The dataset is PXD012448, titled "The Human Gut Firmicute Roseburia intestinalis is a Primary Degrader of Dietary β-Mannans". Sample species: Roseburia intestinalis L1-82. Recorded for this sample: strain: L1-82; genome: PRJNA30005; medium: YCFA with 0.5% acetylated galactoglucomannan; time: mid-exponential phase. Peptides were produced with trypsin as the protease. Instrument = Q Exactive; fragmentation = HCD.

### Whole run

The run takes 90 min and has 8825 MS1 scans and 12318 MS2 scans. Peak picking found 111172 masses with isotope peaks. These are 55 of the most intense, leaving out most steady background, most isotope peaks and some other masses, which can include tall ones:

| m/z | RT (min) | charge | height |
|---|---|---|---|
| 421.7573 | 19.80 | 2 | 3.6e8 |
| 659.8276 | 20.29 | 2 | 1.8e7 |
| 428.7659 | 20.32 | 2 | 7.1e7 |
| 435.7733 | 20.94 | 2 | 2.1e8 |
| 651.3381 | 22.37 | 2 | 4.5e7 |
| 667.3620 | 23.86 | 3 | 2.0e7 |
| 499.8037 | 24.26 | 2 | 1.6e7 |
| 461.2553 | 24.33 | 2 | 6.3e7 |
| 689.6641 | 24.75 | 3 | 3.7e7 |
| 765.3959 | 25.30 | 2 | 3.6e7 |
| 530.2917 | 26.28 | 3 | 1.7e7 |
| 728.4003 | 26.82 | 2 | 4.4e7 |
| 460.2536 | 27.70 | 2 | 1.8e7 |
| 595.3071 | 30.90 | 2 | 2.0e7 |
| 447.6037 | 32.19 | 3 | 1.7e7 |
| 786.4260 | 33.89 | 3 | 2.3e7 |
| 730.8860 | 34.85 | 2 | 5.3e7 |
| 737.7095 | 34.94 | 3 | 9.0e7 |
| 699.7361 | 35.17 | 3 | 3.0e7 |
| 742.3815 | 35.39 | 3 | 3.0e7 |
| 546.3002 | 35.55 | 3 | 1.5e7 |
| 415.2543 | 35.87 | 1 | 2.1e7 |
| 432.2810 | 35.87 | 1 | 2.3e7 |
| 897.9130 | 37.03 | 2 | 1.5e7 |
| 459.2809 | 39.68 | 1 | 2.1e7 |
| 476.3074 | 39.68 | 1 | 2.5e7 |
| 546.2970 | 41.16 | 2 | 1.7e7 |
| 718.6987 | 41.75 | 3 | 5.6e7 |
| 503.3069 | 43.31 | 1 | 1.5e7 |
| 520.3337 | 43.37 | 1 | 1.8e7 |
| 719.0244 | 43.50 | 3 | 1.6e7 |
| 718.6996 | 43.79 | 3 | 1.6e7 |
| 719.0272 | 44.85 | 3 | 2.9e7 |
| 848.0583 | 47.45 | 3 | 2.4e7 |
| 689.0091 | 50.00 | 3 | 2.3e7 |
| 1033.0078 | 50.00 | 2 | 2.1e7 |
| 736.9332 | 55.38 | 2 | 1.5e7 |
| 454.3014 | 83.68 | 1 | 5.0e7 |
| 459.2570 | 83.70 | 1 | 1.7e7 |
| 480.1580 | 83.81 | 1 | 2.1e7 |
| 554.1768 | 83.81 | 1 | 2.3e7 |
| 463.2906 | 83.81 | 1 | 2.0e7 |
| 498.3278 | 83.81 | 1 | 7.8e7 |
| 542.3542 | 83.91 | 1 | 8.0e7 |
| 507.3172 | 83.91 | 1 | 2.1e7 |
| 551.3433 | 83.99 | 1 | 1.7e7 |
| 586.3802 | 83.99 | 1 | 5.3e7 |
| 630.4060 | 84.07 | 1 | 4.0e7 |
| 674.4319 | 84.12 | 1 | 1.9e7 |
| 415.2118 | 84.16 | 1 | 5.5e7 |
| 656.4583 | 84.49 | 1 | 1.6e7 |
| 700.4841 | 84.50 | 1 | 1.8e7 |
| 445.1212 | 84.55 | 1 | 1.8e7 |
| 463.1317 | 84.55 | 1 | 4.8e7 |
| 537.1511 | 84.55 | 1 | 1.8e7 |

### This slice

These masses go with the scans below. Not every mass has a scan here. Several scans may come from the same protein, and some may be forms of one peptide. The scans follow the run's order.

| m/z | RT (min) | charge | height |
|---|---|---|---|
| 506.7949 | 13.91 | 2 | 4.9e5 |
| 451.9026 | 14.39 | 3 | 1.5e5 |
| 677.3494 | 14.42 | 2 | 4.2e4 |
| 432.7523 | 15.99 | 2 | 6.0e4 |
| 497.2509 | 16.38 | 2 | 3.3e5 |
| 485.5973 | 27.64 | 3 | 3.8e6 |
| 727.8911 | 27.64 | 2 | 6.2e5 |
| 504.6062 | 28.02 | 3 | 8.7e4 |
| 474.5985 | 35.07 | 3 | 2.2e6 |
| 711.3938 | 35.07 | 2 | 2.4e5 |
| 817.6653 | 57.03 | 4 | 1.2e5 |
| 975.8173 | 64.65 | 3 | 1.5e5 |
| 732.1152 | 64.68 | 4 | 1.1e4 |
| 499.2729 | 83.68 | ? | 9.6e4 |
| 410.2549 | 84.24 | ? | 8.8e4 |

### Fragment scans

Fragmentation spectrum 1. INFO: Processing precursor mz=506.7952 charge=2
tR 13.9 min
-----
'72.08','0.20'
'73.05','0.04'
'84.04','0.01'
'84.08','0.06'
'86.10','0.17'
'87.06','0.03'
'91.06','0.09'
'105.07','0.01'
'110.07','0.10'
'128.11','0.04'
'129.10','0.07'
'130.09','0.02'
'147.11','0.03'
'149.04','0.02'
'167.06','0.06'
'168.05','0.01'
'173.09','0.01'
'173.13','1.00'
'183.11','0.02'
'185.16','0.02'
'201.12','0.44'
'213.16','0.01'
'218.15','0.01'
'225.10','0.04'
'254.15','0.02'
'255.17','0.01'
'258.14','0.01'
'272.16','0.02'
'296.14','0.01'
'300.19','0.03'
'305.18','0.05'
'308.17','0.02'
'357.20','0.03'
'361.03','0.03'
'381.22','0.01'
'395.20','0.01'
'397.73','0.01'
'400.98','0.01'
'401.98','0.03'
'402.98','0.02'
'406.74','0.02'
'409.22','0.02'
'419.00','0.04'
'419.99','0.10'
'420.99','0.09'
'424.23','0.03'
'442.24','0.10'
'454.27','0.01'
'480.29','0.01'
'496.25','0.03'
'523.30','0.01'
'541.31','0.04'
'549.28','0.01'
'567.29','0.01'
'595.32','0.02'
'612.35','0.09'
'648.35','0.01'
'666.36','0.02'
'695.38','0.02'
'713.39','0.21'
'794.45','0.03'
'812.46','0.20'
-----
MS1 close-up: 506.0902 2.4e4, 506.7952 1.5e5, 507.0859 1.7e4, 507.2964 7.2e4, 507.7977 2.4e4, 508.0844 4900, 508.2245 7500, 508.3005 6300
Sequence: SIVTAVHSAK
Est. probability: 0.99
Fragment ions: 173.13 is a2, 201.12 is b2, 713.39 is y7, 72.08 is V immonium, 812.46 is y8, 86.10 is L/I immonium, 110.07 is H immonium, 442.24 is y4, 612.35 is y6, 129.10 is y1-H2O, 84.08 is K-NH3 immonium, 305.18 is y3, 541.31 is y5, 225.10 is internal HS, 357.20 is y7^2, 424.23 is y4-H2O, 147.11 is y1, 300.19 is b3, 794.45 is y8-H2O, 130.09 is y1-NH3, 409.22 is internal TAVH, 695.38 is y7-H2O, 254.15 is internal VTA-H2O, 406.74 is y8^2, 183.11 is b2-H2O, 595.32 is y6-NH3, 308.17 is internal AVH, 185.16 is internal IV-CO, 272.16 is internal VTA, 397.73 is y8-H2O^2, 454.27 is b5-H2O, 173.09 is internal TA, 218.15 is y2, 523.30 is y5-H2O, 395.20 is internal AVHS, 213.16 is internal IV, 296.14 is internal HSA

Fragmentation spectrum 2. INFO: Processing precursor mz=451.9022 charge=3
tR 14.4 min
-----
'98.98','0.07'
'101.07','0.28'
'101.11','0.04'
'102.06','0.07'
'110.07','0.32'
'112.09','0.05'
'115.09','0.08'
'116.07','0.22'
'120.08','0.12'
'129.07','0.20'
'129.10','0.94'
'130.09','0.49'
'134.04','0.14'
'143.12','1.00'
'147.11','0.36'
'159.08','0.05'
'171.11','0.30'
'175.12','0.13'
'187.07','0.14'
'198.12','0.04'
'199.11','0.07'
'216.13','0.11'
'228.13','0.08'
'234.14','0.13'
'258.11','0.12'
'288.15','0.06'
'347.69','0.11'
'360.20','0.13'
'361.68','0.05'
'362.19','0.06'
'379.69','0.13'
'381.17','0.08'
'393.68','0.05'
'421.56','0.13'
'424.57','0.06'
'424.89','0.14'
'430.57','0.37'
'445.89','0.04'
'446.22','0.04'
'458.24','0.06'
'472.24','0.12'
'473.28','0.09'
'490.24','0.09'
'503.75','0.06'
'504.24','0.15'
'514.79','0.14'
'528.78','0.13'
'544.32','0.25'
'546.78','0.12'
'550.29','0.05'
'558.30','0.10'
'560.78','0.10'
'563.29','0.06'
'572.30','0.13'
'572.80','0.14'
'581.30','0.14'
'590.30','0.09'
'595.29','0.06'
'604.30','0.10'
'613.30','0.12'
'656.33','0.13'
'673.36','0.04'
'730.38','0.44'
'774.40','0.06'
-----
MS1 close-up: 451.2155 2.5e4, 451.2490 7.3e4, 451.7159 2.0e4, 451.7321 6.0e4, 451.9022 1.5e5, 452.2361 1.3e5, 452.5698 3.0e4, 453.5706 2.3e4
Sequence: M[Oxidation]ADRDRFVLSK
Est. probability: 0.90
Fragment ions: 129.10 is y1-H2O, 130.09 is y1-NH3, 430.57 is parent-CH4SO^3, 147.11 is y1, 504.24 is b8^2, 234.14 is y2, 120.08 is F immonium, 216.13 is y2-H2O, 604.30 is b10^2, 560.78 is b9^2, 381.17 is b6^2, 595.29 is b10-H2O^2, 112.09 is R-NH3 immonium, 446.22 is parent-NH3^3, 101.11 is K immonium, 445.89 is parent-H2O^3
Likely interfering peptide: AVGEALANR, charge 2, m/z 450.75; its peaks: 171.11 is b2, 175.12 is y1, 228.13 is b3, 360.20 is y3, 473.28 is y4, 544.32 is y5, 673.36 is y6, 730.38 is y7

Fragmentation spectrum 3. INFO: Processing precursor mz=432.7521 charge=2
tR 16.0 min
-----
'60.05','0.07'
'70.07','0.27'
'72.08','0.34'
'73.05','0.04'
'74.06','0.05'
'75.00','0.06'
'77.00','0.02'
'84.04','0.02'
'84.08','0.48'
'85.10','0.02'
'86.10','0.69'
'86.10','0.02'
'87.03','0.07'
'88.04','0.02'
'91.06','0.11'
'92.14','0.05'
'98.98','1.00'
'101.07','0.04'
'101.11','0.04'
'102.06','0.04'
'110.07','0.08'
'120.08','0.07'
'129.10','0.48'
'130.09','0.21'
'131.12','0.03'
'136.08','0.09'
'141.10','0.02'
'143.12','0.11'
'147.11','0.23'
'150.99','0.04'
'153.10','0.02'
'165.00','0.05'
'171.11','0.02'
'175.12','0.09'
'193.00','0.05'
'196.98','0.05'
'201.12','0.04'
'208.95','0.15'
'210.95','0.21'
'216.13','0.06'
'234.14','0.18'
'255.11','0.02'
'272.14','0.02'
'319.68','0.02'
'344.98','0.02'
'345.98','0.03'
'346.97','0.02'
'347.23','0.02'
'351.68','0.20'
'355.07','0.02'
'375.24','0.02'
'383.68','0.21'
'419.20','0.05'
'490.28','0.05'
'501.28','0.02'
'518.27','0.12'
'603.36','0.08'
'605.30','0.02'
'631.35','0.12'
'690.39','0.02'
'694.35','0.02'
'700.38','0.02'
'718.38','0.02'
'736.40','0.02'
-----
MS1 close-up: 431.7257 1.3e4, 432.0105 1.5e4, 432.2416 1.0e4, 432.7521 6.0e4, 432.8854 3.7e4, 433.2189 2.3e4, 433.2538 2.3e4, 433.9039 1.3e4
Sequence: DRFVLSK
Est. probability: 0.99
Fragment ions: 86.10 is L/I immonium, 129.10 is y1-H2O, 84.08 is K-NH3 immonium, 72.08 is V immonium, 147.11 is y1, 130.09 is y1-NH3, 234.14 is y2, 518.27 is b4, 631.35 is b5, 603.36 is a5, 60.05 is S immonium, 120.08 is F immonium, 216.13 is y2-H2O, 419.20 is b3, 490.28 is a4, 101.11 is K immonium, 718.38 is b6, 272.14 is b2, 700.38 is b6-H2O, 347.23 is y3, 690.39 is a6, 255.11 is b2-NH3, 88.04 is a1, 375.24 is y6^2

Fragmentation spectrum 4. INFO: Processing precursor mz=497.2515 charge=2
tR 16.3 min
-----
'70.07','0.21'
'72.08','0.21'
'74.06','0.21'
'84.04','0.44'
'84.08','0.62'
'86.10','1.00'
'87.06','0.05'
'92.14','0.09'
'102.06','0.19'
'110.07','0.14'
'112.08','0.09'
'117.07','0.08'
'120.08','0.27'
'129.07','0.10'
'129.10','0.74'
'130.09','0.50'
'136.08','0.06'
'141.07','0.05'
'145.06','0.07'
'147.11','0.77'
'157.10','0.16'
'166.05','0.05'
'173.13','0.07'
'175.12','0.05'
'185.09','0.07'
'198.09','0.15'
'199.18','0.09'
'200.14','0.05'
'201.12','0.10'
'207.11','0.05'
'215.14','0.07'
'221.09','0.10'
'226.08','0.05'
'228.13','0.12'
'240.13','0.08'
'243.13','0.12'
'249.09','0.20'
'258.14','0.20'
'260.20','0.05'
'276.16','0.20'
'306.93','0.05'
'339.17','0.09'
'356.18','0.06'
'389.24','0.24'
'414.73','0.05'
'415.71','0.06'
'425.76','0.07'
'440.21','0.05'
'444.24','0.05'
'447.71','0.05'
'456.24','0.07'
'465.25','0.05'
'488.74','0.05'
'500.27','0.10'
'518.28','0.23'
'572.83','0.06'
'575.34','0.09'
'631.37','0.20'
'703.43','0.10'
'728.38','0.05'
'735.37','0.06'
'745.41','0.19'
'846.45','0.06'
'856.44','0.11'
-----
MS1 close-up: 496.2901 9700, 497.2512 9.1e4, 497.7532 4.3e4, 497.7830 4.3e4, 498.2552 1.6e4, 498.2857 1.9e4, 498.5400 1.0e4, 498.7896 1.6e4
Sequence: M[Oxidation]TNLELEK
Est. probability: 0.99
Fragment ions: 86.10 is L/I immonium, 147.11 is y1, 129.10 is y1-H2O, 84.08 is K-NH3 immonium, 130.09 is y1-NH3, 84.04 is E-H2O immonium, 389.24 is y3, 518.28 is y4, 74.06 is T immonium, 249.09 is b2, 258.14 is y2-H2O, 631.37 is y5, 276.16 is y2, 745.41 is y6, 102.06 is E immonium, 228.13 is internal NL, 243.13 is internal LE, 221.09 is a2, 500.27 is y4-H2O, 185.09 is b2-CH4SO, 215.14 is internal LE-CO, 846.45 is y7, 200.14 is internal NL-CO, 414.73 is y7-H2O^2, 465.25 is parent-CH4SO^2, 87.06 is N immonium, 728.38 is y6-NH3

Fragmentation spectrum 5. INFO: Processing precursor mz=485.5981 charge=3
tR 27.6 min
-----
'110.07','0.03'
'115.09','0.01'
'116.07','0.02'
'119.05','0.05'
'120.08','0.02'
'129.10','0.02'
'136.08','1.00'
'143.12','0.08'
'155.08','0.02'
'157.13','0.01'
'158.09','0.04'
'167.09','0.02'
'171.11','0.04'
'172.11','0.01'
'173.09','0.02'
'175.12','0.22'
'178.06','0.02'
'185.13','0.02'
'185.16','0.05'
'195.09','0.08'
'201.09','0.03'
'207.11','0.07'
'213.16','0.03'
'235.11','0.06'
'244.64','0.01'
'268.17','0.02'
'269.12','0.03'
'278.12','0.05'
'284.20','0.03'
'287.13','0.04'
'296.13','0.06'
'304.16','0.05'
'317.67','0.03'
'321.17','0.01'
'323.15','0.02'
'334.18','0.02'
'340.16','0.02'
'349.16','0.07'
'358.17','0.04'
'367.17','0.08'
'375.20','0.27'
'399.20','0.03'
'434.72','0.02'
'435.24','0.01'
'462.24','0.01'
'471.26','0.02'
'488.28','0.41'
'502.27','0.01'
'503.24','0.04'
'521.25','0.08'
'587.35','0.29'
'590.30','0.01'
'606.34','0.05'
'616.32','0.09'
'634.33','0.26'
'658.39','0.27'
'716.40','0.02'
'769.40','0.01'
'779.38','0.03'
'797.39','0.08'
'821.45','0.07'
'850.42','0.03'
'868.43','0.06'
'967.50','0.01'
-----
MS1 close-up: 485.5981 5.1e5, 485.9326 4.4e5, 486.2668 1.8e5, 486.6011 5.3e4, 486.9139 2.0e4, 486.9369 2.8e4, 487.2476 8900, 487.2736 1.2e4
Sequence: GHTAPGLYAVLAER
Est. probability: 0.99
Fragment ions: 136.08 is Y immonium, 488.28 is y4, 587.35 is y5, 375.20 is y3, 658.39 is y6, 634.33 is b7, 175.12 is y1, 616.32 is b7-H2O, 521.25 is b6, 367.17 is b4, 797.39 is b8, 195.09 is b2, 143.12 is internal GL-CO, 207.11 is internal YA-CO, 821.45 is y7, 349.16 is b4-H2O, 235.11 is internal YA, 868.43 is b9, 296.13 is b3, 278.12 is b3-H2O, 304.16 is y2, 185.16 is internal VL-CO, 606.34 is a7, 358.17 is y3-NH3, 171.11 is internal GL, 503.24 is b6-H2O, 287.13 is y2-NH3, 158.09 is y1-NH3, 110.07 is H immonium, 399.20 is b8^2, 317.67 is b7^2, 213.16 is internal VL, 201.09 is internal AE, 284.20 is internal AVL, 850.42 is b9-H2O, 779.38 is b8-H2O, 185.13 is internal LA, 155.08 is internal PG, 471.26 is y4-NH3, 167.09 is a2, 434.72 is b9^2, 173.09 is internal TA, 334.18 is internal GLY, 268.17 is internal PGL, 502.27 is internal PGLYA, 967.50 is b10, 769.40 is a8, 244.64 is y4^2, 157.13 is internal LA-CO

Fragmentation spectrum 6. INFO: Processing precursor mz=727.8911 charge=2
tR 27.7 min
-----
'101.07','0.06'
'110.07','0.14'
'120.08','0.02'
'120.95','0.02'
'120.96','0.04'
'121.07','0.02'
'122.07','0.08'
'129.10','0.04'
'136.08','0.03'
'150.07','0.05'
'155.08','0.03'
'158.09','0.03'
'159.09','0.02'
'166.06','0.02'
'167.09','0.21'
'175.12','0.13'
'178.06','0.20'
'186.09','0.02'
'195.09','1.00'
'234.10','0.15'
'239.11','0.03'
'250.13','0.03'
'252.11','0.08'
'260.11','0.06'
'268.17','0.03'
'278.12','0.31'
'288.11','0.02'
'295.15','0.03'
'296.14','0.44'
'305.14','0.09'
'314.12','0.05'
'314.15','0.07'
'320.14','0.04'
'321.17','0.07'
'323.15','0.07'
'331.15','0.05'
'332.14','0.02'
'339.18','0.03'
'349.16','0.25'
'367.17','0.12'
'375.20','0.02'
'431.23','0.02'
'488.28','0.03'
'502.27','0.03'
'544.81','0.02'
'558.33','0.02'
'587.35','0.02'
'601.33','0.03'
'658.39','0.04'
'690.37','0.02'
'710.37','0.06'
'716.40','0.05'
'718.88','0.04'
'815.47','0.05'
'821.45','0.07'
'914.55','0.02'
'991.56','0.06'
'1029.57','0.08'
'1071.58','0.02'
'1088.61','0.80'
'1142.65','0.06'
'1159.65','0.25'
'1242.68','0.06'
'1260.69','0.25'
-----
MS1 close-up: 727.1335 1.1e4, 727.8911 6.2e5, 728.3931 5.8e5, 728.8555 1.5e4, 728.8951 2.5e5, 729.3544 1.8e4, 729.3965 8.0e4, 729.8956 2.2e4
Same neutral mass as scan 5, in a different charge state and at about the same time. Shared peaks include scan 5's b3, b4, y1, y3, y4, y5, y6 and y7.
Sequence: GHTAPGLYAVLAER
Est. probability: 0.99
Fragment ions: 195.09 is b2, 1088.61 is y10, 296.14 is b3, 278.12 is b3-H2O, 349.16 is b4-H2O, 1159.65 is y11, 1260.69 is y12, 167.09 is a2, 110.07 is H immonium, 175.12 is y1, 367.17 is b4, 821.45 is y7, 991.56 is y9, 1242.68 is y12-H2O, 718.88 is parent-H2O^2, 658.39 is y6, 502.27 is internal PGLYA, 601.33 is internal PGLYAV, 268.17 is internal PGL, 239.11 is internal HT, 488.28 is y4, 158.09 is y1-NH3, 155.08 is internal PG, 339.18 is a4, 136.08 is Y immonium, 375.20 is y3, 587.35 is y5, 1071.58 is y10-NH3, 544.81 is y10^2, 690.37 is y13-H2O^2, 431.23 is internal PGLY
Likely interfering peptide: NAQIDVVSAGQVVR, charge 2, m/z 728.40; its peaks: 186.09 is b2, 314.15 is b3, 558.33 is y5, 716.40 is y7, 815.47 is y8, 1029.57 is y10, 1142.65 is y11

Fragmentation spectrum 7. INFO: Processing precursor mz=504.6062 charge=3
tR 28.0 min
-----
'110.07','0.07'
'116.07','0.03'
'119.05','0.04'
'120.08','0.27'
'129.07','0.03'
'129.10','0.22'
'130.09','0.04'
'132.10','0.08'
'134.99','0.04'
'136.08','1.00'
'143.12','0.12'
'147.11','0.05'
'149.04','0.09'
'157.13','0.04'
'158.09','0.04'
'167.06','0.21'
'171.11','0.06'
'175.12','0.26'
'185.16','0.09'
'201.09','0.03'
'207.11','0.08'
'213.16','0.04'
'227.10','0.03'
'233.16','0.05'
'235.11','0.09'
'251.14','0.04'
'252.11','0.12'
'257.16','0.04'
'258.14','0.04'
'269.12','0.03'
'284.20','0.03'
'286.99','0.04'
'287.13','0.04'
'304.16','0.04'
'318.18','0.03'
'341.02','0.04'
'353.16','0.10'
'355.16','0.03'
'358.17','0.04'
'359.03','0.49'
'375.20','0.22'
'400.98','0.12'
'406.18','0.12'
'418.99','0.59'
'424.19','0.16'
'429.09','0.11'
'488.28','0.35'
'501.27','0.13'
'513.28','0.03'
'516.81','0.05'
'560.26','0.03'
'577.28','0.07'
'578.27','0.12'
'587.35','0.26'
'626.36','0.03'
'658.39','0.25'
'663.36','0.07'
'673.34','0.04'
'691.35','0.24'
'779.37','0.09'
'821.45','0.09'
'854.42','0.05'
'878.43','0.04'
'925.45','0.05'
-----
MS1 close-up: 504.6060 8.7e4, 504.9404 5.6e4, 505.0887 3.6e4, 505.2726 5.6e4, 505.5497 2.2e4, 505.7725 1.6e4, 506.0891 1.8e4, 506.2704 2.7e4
Relative to scan 5, this peptide measures about 57.02 Da heavier. Shared peaks include that scan's y1, y2, y3, y4, y5, y6 and y7. Shifted by that mass: scan 5's b2 to 252.11, b3 to 353.16, b4 to 424.19, b6 to 578.27, b7 to 691.35.
Sequence: [Carbamidomethyl]-GHTAPGLYAVLAER
Est. probability: 0.70
Other contenders: GH[Carbamidomethyl]TAPGLYAVLAER (prob. 0.05); another sequence or form (prob. 0.25)
Too few site-determining ions to place the modification firmly.
Fragment ions (top candidate): 136.08 is Y immonium, 488.28 is y4, 175.12 is y1, 587.35 is y5, 658.39 is y6, 691.35 is b7, 375.20 is y3, 424.19 is b4, 578.27 is b6, 143.12 is internal GL-CO, 406.18 is b4-H2O, 252.11 is b2, 353.16 is b3, 821.45 is y7, 235.11 is internal YA, 185.16 is internal VL-CO, 207.11 is internal YA-CO, 663.36 is a7, 110.07 is H immonium, 171.11 is internal GL, 925.45 is b9, 854.42 is b8, 304.16 is y2, 673.34 is b7-H2O, 158.09 is y1-NH3, 213.16 is internal VL, 287.13 is y2-NH3, 358.17 is y3-NH3, 560.26 is b6-H2O, 284.20 is internal AVL, 201.09 is internal AE

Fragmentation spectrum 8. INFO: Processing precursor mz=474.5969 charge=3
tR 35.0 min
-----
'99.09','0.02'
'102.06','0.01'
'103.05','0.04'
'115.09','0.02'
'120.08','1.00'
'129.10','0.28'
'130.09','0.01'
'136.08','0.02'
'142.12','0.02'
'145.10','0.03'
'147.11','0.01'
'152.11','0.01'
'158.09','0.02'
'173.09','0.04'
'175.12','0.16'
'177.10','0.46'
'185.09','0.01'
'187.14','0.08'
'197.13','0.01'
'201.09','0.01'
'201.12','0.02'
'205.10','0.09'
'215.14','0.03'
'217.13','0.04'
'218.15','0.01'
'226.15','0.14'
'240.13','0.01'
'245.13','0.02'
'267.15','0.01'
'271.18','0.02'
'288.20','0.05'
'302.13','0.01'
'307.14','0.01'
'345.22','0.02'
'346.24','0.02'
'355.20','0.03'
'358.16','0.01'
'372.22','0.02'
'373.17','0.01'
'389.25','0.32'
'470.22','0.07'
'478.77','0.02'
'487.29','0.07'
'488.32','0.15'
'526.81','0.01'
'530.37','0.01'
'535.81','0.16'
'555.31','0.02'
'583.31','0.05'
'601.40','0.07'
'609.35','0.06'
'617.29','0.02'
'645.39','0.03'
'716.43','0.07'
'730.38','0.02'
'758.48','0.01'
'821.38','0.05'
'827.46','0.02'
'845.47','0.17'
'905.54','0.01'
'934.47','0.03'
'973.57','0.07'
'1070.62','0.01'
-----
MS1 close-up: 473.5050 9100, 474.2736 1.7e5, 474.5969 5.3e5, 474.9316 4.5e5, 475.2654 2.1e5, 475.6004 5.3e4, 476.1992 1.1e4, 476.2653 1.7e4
Sequence: GFFPKEDLVTLR
Est. probability: 0.99
Fragment ions: 120.08 is F immonium, 177.10 is a2, 389.25 is y3, 845.47 is y7, 175.12 is y1, 535.81 is y9^2, 488.32 is y4, 226.15 is internal PK, 205.10 is b2, 187.14 is internal TL-CO, 487.29 is y8^2, 973.57 is y8, 716.43 is y6, 470.22 is internal PKED, 601.40 is y5, 609.35 is y10^2, 821.38 is b7, 288.20 is y2, 583.31 is internal PKEDL, 217.13 is internal FP-CO, 215.14 is internal TL, 934.47 is b8, 355.20 is internal PKE, 271.18 is y2-NH3, 158.09 is y1-NH3, 245.13 is internal FP, 201.12 is internal VT, 478.77 is y8-NH3^2, 372.22 is y3-NH3, 827.46 is y7-H2O, 197.13 is internal TL-H2O, 526.81 is y9-H2O^2, 1070.62 is y9, 373.17 is internal KED, 102.06 is E immonium, 358.16 is internal EDL

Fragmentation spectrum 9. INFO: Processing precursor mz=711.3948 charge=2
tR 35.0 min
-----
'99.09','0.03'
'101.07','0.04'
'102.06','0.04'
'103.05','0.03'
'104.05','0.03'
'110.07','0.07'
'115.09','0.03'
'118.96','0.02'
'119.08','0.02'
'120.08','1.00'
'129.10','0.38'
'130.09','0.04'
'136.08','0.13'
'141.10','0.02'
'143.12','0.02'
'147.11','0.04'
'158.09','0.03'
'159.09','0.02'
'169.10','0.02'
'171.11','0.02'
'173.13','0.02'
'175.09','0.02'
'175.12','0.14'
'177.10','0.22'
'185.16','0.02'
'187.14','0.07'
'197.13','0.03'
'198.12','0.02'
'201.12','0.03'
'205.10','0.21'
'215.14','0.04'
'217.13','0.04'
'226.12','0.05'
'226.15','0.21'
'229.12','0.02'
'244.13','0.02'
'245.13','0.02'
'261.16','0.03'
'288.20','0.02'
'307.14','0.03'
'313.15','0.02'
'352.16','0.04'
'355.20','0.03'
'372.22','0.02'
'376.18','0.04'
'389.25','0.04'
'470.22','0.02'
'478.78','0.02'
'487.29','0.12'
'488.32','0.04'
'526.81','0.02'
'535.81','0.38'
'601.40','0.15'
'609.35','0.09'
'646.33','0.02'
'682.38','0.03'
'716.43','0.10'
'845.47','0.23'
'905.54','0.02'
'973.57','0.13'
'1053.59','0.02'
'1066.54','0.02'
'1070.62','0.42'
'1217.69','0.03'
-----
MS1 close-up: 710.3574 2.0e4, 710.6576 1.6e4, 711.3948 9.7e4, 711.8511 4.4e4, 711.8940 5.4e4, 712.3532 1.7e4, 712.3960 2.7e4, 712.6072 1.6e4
The same neutral mass as scan 8, in a different charge state and at about the same time. The peaks in common include that scan's y5, y6, y7, y8, y8^2, y9, y9^2 and y10^2.
Sequence: GFFPKEDLVTLR
Est. probability: 0.99
Fragment ions: 120.08 is F immonium, 1070.62 is y9, 535.81 is y9^2, 845.47 is y7, 177.10 is a2, 226.15 is internal PK, 205.10 is b2, 601.40 is y5, 175.12 is y1, 973.57 is y8, 487.29 is y8^2, 716.43 is y6, 609.35 is y10^2, 187.14 is internal TL-CO, 389.25 is y3, 488.32 is y4, 215.14 is internal TL, 102.06 is E immonium, 217.13 is internal FP-CO, 352.16 is b3, 682.38 is internal PKEDLV, 201.12 is internal VT, 1217.69 is y10, 158.09 is y1-NH3, 197.13 is internal TL-H2O, 355.20 is internal PKE, 470.22 is internal PKED, 526.81 is y9-H2O^2, 288.20 is y2, 173.13 is internal VT-CO, 245.13 is internal FP, 1053.59 is y9-NH3, 478.78 is y8-NH3^2, 229.12 is internal DL, 372.22 is y3-NH3

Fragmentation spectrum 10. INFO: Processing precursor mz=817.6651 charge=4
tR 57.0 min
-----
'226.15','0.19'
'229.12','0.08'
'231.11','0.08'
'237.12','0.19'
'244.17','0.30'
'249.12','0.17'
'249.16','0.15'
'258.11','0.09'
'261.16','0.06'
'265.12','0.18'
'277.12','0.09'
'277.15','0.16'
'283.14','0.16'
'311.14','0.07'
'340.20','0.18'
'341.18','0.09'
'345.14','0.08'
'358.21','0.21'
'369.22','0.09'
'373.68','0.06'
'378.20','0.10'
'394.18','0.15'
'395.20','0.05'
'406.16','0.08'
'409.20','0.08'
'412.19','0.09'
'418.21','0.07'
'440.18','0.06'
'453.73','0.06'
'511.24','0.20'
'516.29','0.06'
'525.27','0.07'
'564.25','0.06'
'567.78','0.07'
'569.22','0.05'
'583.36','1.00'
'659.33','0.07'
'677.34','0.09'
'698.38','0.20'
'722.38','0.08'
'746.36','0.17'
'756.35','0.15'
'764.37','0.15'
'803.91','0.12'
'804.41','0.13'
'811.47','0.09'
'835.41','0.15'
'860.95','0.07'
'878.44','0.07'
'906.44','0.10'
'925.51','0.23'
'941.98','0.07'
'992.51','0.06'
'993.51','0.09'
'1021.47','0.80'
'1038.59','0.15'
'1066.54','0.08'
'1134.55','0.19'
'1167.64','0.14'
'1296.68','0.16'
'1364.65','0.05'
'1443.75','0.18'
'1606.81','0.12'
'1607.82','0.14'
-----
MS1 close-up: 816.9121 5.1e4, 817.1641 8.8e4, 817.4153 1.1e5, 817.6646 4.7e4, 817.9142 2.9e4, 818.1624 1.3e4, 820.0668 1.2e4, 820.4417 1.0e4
Sequence: AGHPGGSLSAADIFTYLYFEELNIDPKNPK at M+3
Est. probability: 0.99
Fragment ions: 583.36 is y5, 1021.47 is b12, 244.17 is y2, 925.51 is y8, 358.21 is y3, 511.24 is b12^2, 698.38 is y6, 226.15 is y2-H2O, 237.12 is internal TY-CO, 1134.55 is b13, 1443.75 is y12, 340.20 is y3-H2O, 265.12 is internal TY, 746.36 is b9-H2O, 249.12 is internal FT, 1296.68 is y11, 283.14 is internal YF-CO, 277.15 is internal YL, 835.41 is b10, 394.18 is internal FTY-H2O, 249.16 is internal YL-CO, 764.37 is b9, 1038.59 is y9, 1607.82 is y13 13C, 1167.64 is y10, 804.41 is y13^2 13C, 1606.81 is y13, 803.91 is y13^2, 378.20 is internal TYL, 906.44 is b11, 277.12 is internal FE, 341.18 is y3-NH3, 677.34 is b8, 811.47 is y7, 258.11 is internal AAD, 412.19 is internal FTY, 409.20 is b10-H2O^2, 231.11 is internal FT-H2O, 722.38 is y12^2, 345.14 is internal SAAD, 229.12 is internal DI, 406.16 is internal FEE, 311.14 is internal YF, 418.21 is b10^2, 525.27 is internal IFTY, 659.33 is b8-H2O, 567.78 is b13^2, 941.98 is y15^2, 453.73 is b11^2, 564.25 is b7, 261.16 is internal IF, 440.18 is internal YFE, 373.68 is b9-H2O^2, 992.51 is y16^2, 569.22 is internal YFEE, 1364.65 is b15-H2O

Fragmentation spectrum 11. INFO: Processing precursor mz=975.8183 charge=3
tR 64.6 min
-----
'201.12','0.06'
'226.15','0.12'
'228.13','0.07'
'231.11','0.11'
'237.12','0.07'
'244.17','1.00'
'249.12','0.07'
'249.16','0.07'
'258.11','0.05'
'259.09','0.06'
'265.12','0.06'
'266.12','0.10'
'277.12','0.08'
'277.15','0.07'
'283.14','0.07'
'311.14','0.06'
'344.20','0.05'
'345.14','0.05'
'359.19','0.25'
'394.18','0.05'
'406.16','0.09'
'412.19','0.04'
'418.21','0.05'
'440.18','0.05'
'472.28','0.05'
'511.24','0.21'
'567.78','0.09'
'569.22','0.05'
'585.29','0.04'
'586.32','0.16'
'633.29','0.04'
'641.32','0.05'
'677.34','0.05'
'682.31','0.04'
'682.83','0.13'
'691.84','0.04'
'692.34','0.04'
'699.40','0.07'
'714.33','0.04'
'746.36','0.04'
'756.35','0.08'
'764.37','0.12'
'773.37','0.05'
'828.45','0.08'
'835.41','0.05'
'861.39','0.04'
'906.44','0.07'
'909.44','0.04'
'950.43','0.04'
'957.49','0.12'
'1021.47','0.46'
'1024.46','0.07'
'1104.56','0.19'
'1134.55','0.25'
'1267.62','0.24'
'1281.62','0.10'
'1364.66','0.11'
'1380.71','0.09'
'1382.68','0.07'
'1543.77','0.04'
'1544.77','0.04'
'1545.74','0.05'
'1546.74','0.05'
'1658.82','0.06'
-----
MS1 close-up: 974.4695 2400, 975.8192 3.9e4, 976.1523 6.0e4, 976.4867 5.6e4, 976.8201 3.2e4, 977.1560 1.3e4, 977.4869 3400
Sequence: AGHPGGSLSAADIFTYLYFEELNIDPK
Est. probability: 0.99
Fragment ions: 244.17 is y2, 1021.47 is b12, 1134.55 is b13, 359.19 is y3, 1267.62 is y10, 511.24 is b12^2, 1104.56 is y9, 586.32 is y5, 682.83 is b15-H2O^2, 957.49 is y8, 226.15 is y2-H2O, 764.37 is b9, 1364.66 is b15-H2O, 231.11 is internal FT-H2O, 266.12 is b3, 1281.62 is b14, 567.78 is b13^2, 406.16 is internal FEE, 1380.71 is y11, 828.45 is y7, 277.12 is internal FE, 249.12 is internal FT, 906.44 is b11, 283.14 is internal YF-CO, 228.13 is internal LN, 277.15 is internal YL, 237.12 is internal TY-CO, 1382.68 is b15, 699.40 is y6, 249.16 is internal YL-CO, 311.14 is internal YF, 265.12 is internal TY, 201.12 is internal SL, 1658.82 is b17, 259.09 is internal EE, 418.21 is b10^2, 1546.74 is b16 13C, 345.14 is internal SAAD, 835.41 is b10, 258.11 is internal AAD, 394.18 is internal FTY-H2O, 569.22 is internal YFEE, 472.28 is y4, 641.32 is b14^2, 440.18 is internal YFE, 677.34 is b8, 773.37 is b16^2, 1545.74 is b16, 692.34 is b15^2 13C, 691.84 is b15^2, 412.19 is internal FTY, 1544.77 is y12 13C, 1543.77 is y12, 746.36 is b9-H2O

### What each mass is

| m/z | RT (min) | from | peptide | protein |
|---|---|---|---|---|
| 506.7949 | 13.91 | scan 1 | SIVTAVHSAK | tktA |
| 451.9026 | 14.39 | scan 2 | M[Oxidation]ADRDRFVLSK | tktA |
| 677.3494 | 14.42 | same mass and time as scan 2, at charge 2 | M[Oxidation]ADRDRFVLSK | tktA |
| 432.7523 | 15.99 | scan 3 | DRFVLSK | tktA |
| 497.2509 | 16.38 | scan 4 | M[Oxidation]TNLELEK | tktA |
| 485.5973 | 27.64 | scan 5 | GHTAPGLYAVLAER | tktA |
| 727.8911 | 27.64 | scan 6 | GHTAPGLYAVLAER | tktA |
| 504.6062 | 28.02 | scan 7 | [Carbamidomethyl]-GHTAPGLYAVLAER (uncertain) | tktA, if the peptide is right |
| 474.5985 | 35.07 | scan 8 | GFFPKEDLVTLR | tktA |
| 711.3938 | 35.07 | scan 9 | GFFPKEDLVTLR | tktA |
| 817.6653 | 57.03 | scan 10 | AGHPGGSLSAADIFTYLYFEELNIDPKNPK at M+3 | tktA |
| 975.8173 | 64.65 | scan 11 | AGHPGGSLSAADIFTYLYFEELNIDPK | tktA |
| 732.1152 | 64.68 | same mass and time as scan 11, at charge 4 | AGHPGGSLSAADIFTYLYFEELNIDPK | tktA |
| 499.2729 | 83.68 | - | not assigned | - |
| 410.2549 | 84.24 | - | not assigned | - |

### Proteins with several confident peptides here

- Scans 1, 2, 3, 4, 5, 6, 8, 9, 10 and 11: 8 peptides of Transketolase 1 (tktA, C7GFA3). These scans cover residues 1-8 and 16-92 of its 278 residues. Scan 7 may belong here too.